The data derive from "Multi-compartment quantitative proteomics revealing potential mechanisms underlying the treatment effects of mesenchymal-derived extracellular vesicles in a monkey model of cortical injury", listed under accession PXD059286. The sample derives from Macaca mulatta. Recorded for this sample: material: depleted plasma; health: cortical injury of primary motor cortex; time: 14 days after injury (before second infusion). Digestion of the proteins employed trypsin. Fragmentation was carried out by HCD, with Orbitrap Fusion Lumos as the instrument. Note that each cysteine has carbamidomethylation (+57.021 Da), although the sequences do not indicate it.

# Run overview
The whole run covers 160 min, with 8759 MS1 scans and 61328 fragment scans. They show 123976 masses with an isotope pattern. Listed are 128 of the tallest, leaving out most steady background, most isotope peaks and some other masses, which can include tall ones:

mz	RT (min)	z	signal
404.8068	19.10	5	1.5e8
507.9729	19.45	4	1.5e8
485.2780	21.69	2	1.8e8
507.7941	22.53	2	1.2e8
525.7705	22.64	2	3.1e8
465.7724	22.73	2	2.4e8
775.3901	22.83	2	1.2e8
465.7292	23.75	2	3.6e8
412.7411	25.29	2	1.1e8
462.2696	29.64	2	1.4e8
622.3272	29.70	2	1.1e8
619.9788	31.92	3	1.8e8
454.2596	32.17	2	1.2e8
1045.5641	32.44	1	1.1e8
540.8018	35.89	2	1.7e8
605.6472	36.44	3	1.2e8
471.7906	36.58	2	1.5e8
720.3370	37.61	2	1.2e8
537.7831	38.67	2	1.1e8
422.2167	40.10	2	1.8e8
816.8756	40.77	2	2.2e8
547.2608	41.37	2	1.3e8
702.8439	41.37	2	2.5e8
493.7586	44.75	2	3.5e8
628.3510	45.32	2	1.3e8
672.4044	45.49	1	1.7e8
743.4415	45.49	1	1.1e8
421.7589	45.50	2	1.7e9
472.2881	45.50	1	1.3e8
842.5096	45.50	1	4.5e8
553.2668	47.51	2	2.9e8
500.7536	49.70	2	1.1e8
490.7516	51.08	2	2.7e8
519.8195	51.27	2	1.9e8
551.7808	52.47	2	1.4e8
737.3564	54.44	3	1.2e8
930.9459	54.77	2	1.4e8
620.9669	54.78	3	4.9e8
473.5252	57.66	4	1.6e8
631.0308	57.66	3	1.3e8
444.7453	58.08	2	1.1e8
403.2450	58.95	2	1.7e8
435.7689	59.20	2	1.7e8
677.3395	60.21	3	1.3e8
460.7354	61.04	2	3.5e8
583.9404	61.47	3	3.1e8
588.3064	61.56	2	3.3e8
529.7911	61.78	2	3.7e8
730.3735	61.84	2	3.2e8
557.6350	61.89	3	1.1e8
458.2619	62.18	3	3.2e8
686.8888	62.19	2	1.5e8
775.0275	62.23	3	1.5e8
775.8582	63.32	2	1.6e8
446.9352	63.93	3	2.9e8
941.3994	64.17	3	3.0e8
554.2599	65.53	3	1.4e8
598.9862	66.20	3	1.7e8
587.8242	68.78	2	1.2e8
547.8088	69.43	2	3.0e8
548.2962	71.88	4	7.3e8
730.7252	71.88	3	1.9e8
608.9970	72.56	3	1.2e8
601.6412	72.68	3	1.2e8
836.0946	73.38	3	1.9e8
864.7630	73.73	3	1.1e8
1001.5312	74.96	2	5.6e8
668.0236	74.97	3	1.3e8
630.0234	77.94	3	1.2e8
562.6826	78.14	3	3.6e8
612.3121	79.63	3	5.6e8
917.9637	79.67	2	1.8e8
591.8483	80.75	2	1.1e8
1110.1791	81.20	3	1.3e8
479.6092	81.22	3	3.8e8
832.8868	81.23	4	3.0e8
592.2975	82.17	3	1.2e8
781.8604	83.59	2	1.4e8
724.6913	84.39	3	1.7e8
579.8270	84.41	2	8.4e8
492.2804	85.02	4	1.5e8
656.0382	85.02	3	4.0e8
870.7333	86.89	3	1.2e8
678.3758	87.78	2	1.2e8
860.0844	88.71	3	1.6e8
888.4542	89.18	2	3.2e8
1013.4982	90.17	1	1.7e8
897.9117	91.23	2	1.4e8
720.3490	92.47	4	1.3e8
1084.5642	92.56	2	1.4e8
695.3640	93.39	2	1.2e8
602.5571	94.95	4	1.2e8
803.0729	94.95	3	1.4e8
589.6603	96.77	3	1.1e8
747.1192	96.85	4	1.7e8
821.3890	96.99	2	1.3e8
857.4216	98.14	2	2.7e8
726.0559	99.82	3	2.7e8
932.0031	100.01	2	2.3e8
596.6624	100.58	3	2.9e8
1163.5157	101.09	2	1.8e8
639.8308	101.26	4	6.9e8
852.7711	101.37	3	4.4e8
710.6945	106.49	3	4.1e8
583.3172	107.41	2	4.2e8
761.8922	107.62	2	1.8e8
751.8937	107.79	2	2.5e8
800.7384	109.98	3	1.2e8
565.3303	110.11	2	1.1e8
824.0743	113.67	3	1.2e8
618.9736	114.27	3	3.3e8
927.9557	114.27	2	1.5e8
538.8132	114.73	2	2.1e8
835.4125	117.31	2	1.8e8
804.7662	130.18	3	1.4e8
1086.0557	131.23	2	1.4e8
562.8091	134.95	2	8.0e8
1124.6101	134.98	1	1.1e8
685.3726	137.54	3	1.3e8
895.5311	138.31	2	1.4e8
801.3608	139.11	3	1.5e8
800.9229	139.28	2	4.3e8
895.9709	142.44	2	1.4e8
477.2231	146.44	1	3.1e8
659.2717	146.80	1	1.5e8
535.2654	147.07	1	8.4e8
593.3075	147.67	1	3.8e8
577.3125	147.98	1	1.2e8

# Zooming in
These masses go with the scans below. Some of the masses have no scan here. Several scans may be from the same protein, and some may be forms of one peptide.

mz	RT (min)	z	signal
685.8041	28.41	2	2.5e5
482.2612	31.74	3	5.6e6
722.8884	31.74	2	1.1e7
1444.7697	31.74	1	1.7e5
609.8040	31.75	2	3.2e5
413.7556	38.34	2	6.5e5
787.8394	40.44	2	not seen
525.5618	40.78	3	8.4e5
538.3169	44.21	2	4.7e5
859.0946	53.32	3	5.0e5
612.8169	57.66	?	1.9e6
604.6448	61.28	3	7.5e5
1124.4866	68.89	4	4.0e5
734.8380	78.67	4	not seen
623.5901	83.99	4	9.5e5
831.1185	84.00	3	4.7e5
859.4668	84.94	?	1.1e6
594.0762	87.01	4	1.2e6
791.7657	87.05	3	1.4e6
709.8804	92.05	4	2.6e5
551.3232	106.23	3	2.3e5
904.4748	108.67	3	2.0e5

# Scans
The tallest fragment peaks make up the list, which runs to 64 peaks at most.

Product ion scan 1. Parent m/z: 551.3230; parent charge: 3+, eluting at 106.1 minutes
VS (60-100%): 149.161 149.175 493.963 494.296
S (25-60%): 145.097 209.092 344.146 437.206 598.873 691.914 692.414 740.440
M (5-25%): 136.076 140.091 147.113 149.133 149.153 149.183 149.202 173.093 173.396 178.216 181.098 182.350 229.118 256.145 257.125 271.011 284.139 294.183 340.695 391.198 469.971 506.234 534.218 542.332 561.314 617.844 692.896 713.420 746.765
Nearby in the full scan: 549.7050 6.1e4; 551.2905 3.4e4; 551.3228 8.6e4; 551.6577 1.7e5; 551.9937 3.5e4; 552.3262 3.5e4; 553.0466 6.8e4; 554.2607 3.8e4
Candidate: TAPWITRIPQELVK
Certainty: 0.90
Identified fragments: y1 147.113; y6 713.420; y9 2+ 542.332; y10 2+ 598.873; y11 2+ 691.914; y12 2+ 740.440; y12 3+ 493.963; b2 173.093; a2 145.097; y12 3+ isotope 494.296; y11 2+ isotope 692.414

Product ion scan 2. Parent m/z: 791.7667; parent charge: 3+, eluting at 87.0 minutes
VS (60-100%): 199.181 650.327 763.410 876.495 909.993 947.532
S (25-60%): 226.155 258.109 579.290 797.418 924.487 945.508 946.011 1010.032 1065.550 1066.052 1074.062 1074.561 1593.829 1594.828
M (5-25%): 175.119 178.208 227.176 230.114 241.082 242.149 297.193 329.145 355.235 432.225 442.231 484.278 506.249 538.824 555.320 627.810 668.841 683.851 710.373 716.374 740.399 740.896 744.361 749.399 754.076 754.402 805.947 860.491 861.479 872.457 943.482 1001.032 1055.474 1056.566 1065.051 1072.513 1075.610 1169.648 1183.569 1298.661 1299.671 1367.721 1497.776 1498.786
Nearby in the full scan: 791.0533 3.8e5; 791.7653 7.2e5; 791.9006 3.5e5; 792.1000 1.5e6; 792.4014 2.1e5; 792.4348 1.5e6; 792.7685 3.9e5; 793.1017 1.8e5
Candidate: LIQEAPKPEYEKALLAFQER
Certainty: 0.99
Identified fragments: y1 175.119; y3 432.225; y4 579.290; y5 650.327; y6 763.410; y7 876.495; y8 947.532; y11 1367.721; y13 1593.829; y13 2+ 797.418; y15 2+ 909.993; y16 2+ 945.508; y17 2+ 1010.032; y18 2+ 1074.062; y18 3+ 716.374; y19 3+ 754.076; b2 227.176; b3 355.235; b4 484.278; b5 555.320; b11 1298.661; b13 2+ 749.399; b14 2+ 805.947; y17-H2O 2+ 1001.032; y18-H2O 2+ 1065.051; y18-NH3 2+ 1065.550; b8-NH3 860.491; b13-H2O 2+ 740.399; b13-NH3 2+ 740.896; a2 199.181; int(PK) 226.155; int(QE-CO) 230.114; int(IQ) 242.149; int(QE) 258.109; int(APK) 297.193; int(QEA) 329.145; int(IQEA) 442.231; int(PKPEYE) 744.361; y16 2+ isotope 946.011; y18-NH3 2+ isotope 1066.052; y18 2+ isotope 1074.561; b11 isotope 1299.671; y13 isotope 1594.828

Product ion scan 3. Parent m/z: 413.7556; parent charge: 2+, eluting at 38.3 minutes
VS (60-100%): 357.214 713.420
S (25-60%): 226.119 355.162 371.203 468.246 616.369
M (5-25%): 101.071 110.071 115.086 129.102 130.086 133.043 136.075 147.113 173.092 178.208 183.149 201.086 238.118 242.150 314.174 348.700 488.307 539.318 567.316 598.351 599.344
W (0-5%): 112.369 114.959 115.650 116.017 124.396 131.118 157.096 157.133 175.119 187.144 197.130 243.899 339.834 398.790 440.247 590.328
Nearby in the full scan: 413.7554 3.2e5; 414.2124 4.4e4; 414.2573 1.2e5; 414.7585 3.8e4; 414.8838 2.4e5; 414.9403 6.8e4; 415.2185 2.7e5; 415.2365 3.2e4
Candidate: IPQELVK
Certainty: 0.95
Identified fragments: y1 147.113; y4 488.307; y5 616.369; y6 713.420; y6 2+ 357.214; b4 468.246; y1-H2O 129.102; y1-NH3 130.086; y5-H2O 598.351; y5-NH3 599.344; y6-NH3 2+ 348.700; a2 183.149; int(PQ) 226.119; int(PQE) 355.162; int(PQELV) 567.316; immonium Q 101.071

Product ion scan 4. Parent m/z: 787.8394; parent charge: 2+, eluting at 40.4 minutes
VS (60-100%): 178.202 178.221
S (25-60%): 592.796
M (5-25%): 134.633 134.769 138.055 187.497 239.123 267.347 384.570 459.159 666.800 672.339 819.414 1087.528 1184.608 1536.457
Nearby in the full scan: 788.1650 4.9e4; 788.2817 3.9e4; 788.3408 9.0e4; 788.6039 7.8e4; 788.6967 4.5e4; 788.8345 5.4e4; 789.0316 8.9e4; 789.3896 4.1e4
Candidate: DCDPPGNPAHGYFK
Certainty: 0.60
Identified fragments: y7 819.414; y10 1087.528; y11 1184.608; y11 2+ 592.796

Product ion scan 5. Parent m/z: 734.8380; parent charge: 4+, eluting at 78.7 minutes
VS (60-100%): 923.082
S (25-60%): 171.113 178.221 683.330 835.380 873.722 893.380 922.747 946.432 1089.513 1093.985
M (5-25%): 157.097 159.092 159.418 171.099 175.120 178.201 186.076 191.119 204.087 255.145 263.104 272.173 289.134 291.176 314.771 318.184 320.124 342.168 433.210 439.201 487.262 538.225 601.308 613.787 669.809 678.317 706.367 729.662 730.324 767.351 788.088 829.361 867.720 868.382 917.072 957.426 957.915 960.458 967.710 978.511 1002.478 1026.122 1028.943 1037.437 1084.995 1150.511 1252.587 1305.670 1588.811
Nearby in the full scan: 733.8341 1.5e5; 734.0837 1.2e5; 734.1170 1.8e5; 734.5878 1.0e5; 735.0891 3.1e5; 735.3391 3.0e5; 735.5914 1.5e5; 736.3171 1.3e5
Candidate: VAFDGFILCKEGEDEHSQCLNSQPR
Certainty: 0.99
Identified fragments: y1 175.120; y2 272.173; y4 487.262; y5 601.308; y8 1002.478; y9 1089.513; y10 2+ 613.787; y11 2+ 678.317; y15 2+ 893.380; y16 2+ 957.426; y17 2+ 1037.437; y18 2+ 1093.985; y18 3+ 729.662; y19 2+ 1150.511; y19 3+ 767.351; y21 2+ 1252.587; y21 3+ 835.380; y22 3+ 873.722; y23 3+ 922.747; y24 3+ 946.432; b2 171.113; b3 318.184; b4 433.210; y2-NH3 255.145; y11-NH3 2+ 669.809; y17-NH3 2+ 1028.943; y18-H2O 2+ 1084.995; precursor-H2O 4+ 730.324; int(FD) 263.104; int(CK) 289.134; int(FDG) 320.124; y23 3+ isotope 923.082

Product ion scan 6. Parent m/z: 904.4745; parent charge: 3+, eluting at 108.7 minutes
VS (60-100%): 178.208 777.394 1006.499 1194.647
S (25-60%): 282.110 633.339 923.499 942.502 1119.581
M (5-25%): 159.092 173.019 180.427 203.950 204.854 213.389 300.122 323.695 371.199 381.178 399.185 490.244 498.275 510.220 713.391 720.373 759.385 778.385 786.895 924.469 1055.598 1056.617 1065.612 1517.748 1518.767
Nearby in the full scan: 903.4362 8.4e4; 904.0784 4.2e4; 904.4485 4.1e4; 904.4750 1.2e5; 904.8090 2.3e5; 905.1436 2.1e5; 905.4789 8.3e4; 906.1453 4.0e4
Candidate: GTLPKPTLWAEPDSVITQGSPM[Oxidation]TLR
Certainty: 0.85
Competing matches: GTLPKPTLWAEPDSVITQGSP[Oxidation]MTLR, 0.05
The fragments leave the site open.
Identified fragments for the first candidate: y5 633.339; y6 720.373; y7 777.394; y9 1006.499; y10 1119.581; y14 1517.748; y14 2+ 759.385; b10 1065.612; b11 1194.647; y7-CH4SO 713.391; y9-CH4SO 942.502; int(PDSV) 399.185; int(PTLW) 498.275; immonium W 159.092

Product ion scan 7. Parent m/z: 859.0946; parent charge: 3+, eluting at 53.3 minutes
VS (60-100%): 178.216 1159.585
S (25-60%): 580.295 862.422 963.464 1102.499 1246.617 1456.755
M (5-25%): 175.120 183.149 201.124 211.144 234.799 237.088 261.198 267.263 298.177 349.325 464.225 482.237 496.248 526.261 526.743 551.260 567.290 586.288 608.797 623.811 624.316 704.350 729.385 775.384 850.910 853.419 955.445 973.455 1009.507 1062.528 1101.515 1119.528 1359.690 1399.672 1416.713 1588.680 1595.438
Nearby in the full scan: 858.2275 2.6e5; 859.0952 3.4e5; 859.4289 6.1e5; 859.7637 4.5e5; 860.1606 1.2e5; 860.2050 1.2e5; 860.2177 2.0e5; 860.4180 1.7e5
Candidate: QSHKYQAEFPISPVTSAHAGTYR
Certainty: 0.99
Identified fragments: y1 175.120; y4 496.248; y5 567.290; y6 704.350; y7 775.384; y8 862.422; y9 963.464; y9 2+ 482.237; y10 1062.528; y11 1159.585; y11 2+ 580.295; y12 1246.617; y12 2+ 623.811; y13 1359.690; y14 1456.755; b9 1119.528; b10 2+ 608.797; b12 1416.713; b4-NH3 464.225; b8-NH3 955.445; b9-H2O 1101.515; b9-NH3 1102.499; b9-H2O 2+ 551.260; b12-NH3 1399.672; precursor-NH3 3+ 853.419; int(PI-CO) 183.149; int(IS) 201.124; int(PI) 211.144; int(PIS) 298.177; y12 2+ isotope 624.316

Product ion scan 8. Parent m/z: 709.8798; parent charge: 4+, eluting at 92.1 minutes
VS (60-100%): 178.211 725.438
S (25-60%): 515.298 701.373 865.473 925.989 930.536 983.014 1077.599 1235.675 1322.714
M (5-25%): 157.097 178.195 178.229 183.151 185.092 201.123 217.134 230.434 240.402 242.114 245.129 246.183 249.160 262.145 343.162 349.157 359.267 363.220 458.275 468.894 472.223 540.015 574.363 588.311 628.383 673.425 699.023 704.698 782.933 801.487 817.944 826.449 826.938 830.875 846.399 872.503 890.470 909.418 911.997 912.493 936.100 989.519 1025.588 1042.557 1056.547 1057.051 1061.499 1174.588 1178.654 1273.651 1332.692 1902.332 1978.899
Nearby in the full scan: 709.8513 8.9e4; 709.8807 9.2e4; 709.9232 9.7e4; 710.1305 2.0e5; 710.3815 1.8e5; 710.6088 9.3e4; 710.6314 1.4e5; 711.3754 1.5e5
Candidate: DFLQRPGRQPQAGLSQANFPLGPVSR
Certainty: 0.90
Identified fragments: y4 458.275; y5 515.298; y6 628.383; y7 725.438; y7 2+ 363.220; y8 872.503; b14 2+ 782.933; b15 2+ 826.449; b16 2+ 890.470; b17 2+ 925.989; b18 2+ 983.014; b19 2+ 1056.547; b19 3+ 704.698; y2-NH3 245.129; b25-H2O 2+ 1322.714; b19 2+ isotope 1057.051

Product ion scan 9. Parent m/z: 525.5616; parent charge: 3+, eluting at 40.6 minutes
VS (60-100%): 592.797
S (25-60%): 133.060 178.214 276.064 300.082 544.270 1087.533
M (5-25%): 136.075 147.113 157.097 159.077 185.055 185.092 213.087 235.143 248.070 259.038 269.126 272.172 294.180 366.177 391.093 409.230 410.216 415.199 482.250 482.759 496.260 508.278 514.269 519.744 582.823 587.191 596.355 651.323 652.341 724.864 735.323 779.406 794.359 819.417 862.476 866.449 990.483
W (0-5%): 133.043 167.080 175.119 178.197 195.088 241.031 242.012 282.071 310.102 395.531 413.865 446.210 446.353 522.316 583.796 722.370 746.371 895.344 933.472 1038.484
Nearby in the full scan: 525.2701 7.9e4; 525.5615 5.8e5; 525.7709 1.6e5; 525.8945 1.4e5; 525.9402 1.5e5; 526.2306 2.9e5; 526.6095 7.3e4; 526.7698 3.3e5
Candidate: DCDPPGNPAHGYFK
Certainty: 0.99
Identified fragments: y1 147.113; y2 294.180; y4 514.269; y5 651.323; y6 722.370; y7 819.417; y7 2+ 410.216; y8 933.472; y9 990.483; y10 1087.533; y10 2+ 544.270; y11 2+ 592.797; y11 3+ 395.531; b2 276.064; b3 391.093; a2 248.070; int(DP-CO) 185.092; int(HG) 195.088; int(DP) 213.087; int(PGN) 269.126; int(PPGN) 366.177; immonium C(cam) 133.043; immonium Y 136.075

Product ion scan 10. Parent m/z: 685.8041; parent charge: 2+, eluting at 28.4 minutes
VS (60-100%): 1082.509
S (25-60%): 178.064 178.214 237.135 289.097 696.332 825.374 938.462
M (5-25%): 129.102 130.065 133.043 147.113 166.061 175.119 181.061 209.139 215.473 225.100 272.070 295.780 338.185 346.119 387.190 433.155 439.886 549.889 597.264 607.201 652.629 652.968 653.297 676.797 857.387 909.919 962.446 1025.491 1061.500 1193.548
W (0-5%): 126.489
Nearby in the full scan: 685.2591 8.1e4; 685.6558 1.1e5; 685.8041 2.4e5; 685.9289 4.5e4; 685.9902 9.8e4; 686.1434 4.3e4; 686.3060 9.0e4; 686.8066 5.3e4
Candidate: CQGSLETQEYR
Certainty: 0.99
Identified fragments: y1 175.119; y2 338.185; y5 696.332; y6 825.374; y7 938.462; y8 1025.491; y9 1082.509; b2 289.097; b3 346.119; b4 433.155; y10-NH3 1193.548; b2-NH3 272.070; a1 133.043; precursor-H2O 2+ 676.797; int(GSLE) 387.190

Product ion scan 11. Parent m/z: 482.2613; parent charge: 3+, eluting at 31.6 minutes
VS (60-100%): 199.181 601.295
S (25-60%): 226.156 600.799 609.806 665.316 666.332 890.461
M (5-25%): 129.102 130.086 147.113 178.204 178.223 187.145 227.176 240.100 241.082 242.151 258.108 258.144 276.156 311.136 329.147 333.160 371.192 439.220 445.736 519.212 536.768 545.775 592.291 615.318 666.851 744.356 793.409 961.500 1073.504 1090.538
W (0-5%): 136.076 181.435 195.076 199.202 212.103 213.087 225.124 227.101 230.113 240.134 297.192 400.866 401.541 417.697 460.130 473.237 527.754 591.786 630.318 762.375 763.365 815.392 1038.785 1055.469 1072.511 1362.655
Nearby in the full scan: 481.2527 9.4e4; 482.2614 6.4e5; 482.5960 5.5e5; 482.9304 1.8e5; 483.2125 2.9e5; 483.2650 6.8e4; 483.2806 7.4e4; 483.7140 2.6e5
Against scan 2, this peptide measures about 928.52 Da lighter. Recurring here: scan 2's b2. Moved by the same mass, divided by the ion's charge: scan 2's y13 to 665.316 (y5 here), y13 2+ to 333.160 (y5 2+ here), y15 2+ to 445.736 (y7 2+ here), y17 2+ to 545.775 (y9 2+ here), y18 2+ to 609.806 (y10 2+ here).
Candidate: LIQEAPKPEYEK
Certainty: 0.99
Identified fragments: y1 147.113; y2 276.156; y3 439.220; y5 665.316; y5 2+ 333.160; y6 793.409; y7 890.461; y7 2+ 445.736; y8 961.500; y9 1090.538; y9 2+ 545.775; y10 2+ 609.806; b2 227.176; y1-H2O 129.102; y1-NH3 130.086; y2-H2O 258.144; y9-H2O 2+ 536.768; y10-H2O 2+ 600.799; y10-NH3 2+ 601.295; a2 199.181; int(PK) 226.156; int(PE) 227.101; int(QE-CO) 230.113; int(QE-H2O) 240.100; int(IQ) 242.151; int(QE) 258.108; int(APK) 297.192; int(QEA-H2O) 311.136; int(QEA) 329.147; int(IQE) 371.192; int(PEYE) 519.212; int(PKPEY) 615.318; int(PKPEYE) 744.356; immonium Y 136.076

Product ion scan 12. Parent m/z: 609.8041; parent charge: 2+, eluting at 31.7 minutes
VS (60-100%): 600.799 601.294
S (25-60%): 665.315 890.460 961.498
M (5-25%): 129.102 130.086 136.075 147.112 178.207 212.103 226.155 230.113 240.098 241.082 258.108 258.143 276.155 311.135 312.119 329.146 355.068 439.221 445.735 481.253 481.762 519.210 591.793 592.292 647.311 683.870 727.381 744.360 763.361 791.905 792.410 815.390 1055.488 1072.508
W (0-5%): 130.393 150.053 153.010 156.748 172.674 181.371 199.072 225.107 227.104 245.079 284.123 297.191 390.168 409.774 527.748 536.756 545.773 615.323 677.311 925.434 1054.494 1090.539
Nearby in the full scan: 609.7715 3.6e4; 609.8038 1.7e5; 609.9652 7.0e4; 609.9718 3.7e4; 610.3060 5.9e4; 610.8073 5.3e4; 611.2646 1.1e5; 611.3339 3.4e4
Relative to scan 11, the neutral mass is about 226.17 Da lighter. The two peak together, so the shorter may have broken off the longer in the ion source. The peaks in common include that scan's y2, y3, y5, y7, y7 2+, y8, y9 and y9 2+.
Candidate: QEAPKPEYEK
Certainty: 0.99
Identified fragments: y1 147.112; y2 276.155; y3 439.221; y5 665.315; y7 890.460; y7 2+ 445.735; y8 961.498; y8 2+ 481.253; y9 1090.539; y9 2+ 545.773; b2 258.108; b3 329.146; b9 2+ 536.756; y1-H2O 129.102; y1-NH3 130.086; y2-H2O 258.143; b2-H2O 240.098; b2-NH3 241.082; b3-H2O 311.135; b3-NH3 312.119; b7-NH3 763.361; b8-H2O 925.434; b9-H2O 1054.494; b9-H2O 2+ 527.748; a2 230.113; precursor-H2O 2+ 600.799; precursor-NH3 2+ 601.294; int(PK) 226.155; int(PE) 227.104; int(APK) 297.191; int(PEY) 390.168; int(PEYE) 519.210; int(PKPEYE) 744.360; immonium Y 136.075

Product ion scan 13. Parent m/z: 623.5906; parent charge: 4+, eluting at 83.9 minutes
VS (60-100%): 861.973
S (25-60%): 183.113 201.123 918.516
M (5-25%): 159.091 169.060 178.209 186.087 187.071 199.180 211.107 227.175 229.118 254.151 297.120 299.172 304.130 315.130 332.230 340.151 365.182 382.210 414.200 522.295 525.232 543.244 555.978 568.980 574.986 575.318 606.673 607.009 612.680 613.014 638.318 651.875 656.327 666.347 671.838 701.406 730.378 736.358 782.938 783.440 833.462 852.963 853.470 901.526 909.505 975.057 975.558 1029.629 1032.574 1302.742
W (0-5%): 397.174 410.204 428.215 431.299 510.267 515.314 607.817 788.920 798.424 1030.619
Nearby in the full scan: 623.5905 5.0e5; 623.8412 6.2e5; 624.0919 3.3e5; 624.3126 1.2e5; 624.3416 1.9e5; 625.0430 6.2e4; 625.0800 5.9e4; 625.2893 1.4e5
Candidate: EVEGQILGTYVCIKGYHLVGKK
Certainty: 0.99
Identified fragments: y3 332.230; y4 431.299; y8 901.526; y9 1029.629; y9 2+ 515.314; y11 1302.742; y11 2+ 651.875; y12 2+ 701.406; y13 2+ 782.938; y13 3+ 522.295; y14 2+ 833.462; y14 3+ 555.978; y15 2+ 861.973; y15 3+ 574.986; y16 2+ 918.516; y16 3+ 612.680; y17 2+ 975.057; b2 229.118; b5 543.244; b6 656.327; y15-H2O 2+ 852.963; y16-H2O 2+ 909.505; b2-H2O 211.107; b3-H2O 340.151; b4-H2O 397.174; b5-H2O 525.232; b6-H2O 638.318; a2 201.123; int(EG-H2O) 169.060; int(GQ) 186.087; int(EG) 187.071; int(IL-CO) 199.180; int(IL) 227.175; int(EGQ-H2O) 297.120; int(GQI) 299.172; int(EGQ) 315.130; int(VEGQ) 414.200; int(EGQI) 428.215; y15 3+ isotope 575.318; y16 3+ isotope 613.014; y13 2+ isotope 783.440; y15-H2O 2+ isotope 853.470; y17 2+ isotope 975.558

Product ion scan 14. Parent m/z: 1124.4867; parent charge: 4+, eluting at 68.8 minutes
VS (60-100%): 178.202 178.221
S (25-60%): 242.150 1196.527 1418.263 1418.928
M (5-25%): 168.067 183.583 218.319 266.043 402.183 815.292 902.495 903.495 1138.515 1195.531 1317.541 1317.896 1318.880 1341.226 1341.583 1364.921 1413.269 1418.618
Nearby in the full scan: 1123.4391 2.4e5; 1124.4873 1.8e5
Candidate: no confident match

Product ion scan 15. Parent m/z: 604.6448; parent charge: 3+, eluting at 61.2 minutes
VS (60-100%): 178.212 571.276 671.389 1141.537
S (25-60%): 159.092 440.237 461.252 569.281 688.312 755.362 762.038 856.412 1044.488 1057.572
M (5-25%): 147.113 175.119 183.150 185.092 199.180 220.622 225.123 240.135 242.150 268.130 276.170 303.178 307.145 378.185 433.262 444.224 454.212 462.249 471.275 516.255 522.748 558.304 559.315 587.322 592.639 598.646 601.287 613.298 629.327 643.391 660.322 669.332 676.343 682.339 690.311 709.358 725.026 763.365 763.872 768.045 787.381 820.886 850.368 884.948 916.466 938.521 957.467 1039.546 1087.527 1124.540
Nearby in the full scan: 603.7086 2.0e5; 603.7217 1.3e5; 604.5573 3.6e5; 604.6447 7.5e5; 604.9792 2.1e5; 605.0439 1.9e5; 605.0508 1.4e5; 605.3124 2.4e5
Candidate: KGQFPIPSTTWEHAGR
Certainty: 0.99
Identified fragments: y1 175.119; y3 303.178; y4 440.237; y4 2+ 220.622; y5 569.281; y6 755.362; y6 2+ 378.185; y7 856.412; y8 957.467; y9 1044.488; y9 2+ 522.748; y10 1141.537; y10 2+ 571.276; y12 2+ 676.343; b4 461.252; b5 558.304; b6 671.389; b10 1057.572; b4-NH3 444.224; b9-H2O 938.521; a6 643.391; precursor-H2O 3+ 598.646; int(PS) 185.092; immonium W 159.092

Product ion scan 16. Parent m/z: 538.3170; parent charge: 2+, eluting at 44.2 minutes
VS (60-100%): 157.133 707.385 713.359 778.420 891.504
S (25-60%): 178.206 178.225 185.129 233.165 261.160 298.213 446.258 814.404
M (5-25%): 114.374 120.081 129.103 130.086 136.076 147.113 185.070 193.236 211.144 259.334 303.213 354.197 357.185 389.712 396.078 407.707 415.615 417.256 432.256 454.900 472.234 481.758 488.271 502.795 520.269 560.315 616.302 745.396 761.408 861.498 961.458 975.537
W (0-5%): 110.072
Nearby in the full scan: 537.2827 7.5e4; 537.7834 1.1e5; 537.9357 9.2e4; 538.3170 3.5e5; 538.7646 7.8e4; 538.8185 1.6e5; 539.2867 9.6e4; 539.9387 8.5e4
Candidate: ALLAFQERK
Certainty: 0.99
Identified fragments: y1 147.113; y2 303.213; y3 432.256; y4 560.315; y5 707.385; y5 2+ 354.197; y6 778.420; y6 2+ 389.712; y7 891.504; y7 2+ 446.258; y8 2+ 502.795; b2 185.129; b3 298.213; y1-H2O 129.103; y1-NH3 130.086; a2 157.133; immonium F 120.081

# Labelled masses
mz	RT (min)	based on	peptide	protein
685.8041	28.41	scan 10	CQGSLETQEYR	LILRA4
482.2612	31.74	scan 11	LIQEAPKPEYEK	C4BPB
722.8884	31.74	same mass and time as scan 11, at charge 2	LIQEAPKPEYEK	C4BPB
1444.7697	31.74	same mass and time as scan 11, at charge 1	LIQEAPKPEYEK	C4BPB
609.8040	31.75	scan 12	QEAPKPEYEK	C4BPB
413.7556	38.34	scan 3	IPQELVK	LILRA4
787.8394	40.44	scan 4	DCDPPGNPAHGYFK (uncertain)	C4BPB, if the peptide is right
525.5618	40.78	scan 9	DCDPPGNPAHGYFK	C4BPB
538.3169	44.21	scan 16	ALLAFQERK	C4BPB
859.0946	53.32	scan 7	QSHKYQAEFPISPVTSAHAGTYR	LILRA4
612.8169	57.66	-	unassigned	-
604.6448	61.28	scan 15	KGQFPIPSTTWEHAGR	LILRA4
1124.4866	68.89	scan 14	unassigned	-
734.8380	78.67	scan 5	VAFDGFILCKEGEDEHSQCLNSQPR	LILRA4
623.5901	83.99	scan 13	EVEGQILGTYVCIKGYHLVGKK	C4BPB
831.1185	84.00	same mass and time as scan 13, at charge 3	EVEGQILGTYVCIKGYHLVGKK	C4BPB
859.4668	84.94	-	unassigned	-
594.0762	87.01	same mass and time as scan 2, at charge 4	LIQEAPKPEYEKALLAFQER	C4BPB
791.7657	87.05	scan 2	LIQEAPKPEYEKALLAFQER	C4BPB
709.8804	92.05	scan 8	DFLQRPGRQPQAGLSQANFPLGPVSR	LILRA4
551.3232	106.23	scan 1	TAPWITRIPQELVK	LILRA4
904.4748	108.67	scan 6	GTLPKPTLWAEPDSVITQGSPM[Oxidation]TLR (site uncertain)	LILRA4

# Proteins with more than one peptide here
- Scans 1, 3, 5, 6, 7, 8, 10 and 15: 8 peptides of Leukocyte immunoglobulin like receptor A3 (LILRA4, F7H3I2). These scans cover residues 24-59, 66-95, 149-173, 264-289 and 374-396 of its 439 residues.
- Scans 2, 9, 11, 12, 13 and 16: 6 peptides of Complement component 4 binding protein beta (C4BPB, F6XIH5). These scans cover residues 38-59, 138-151 and 193-213 of its 252 residues. Scan 4 may belong here too.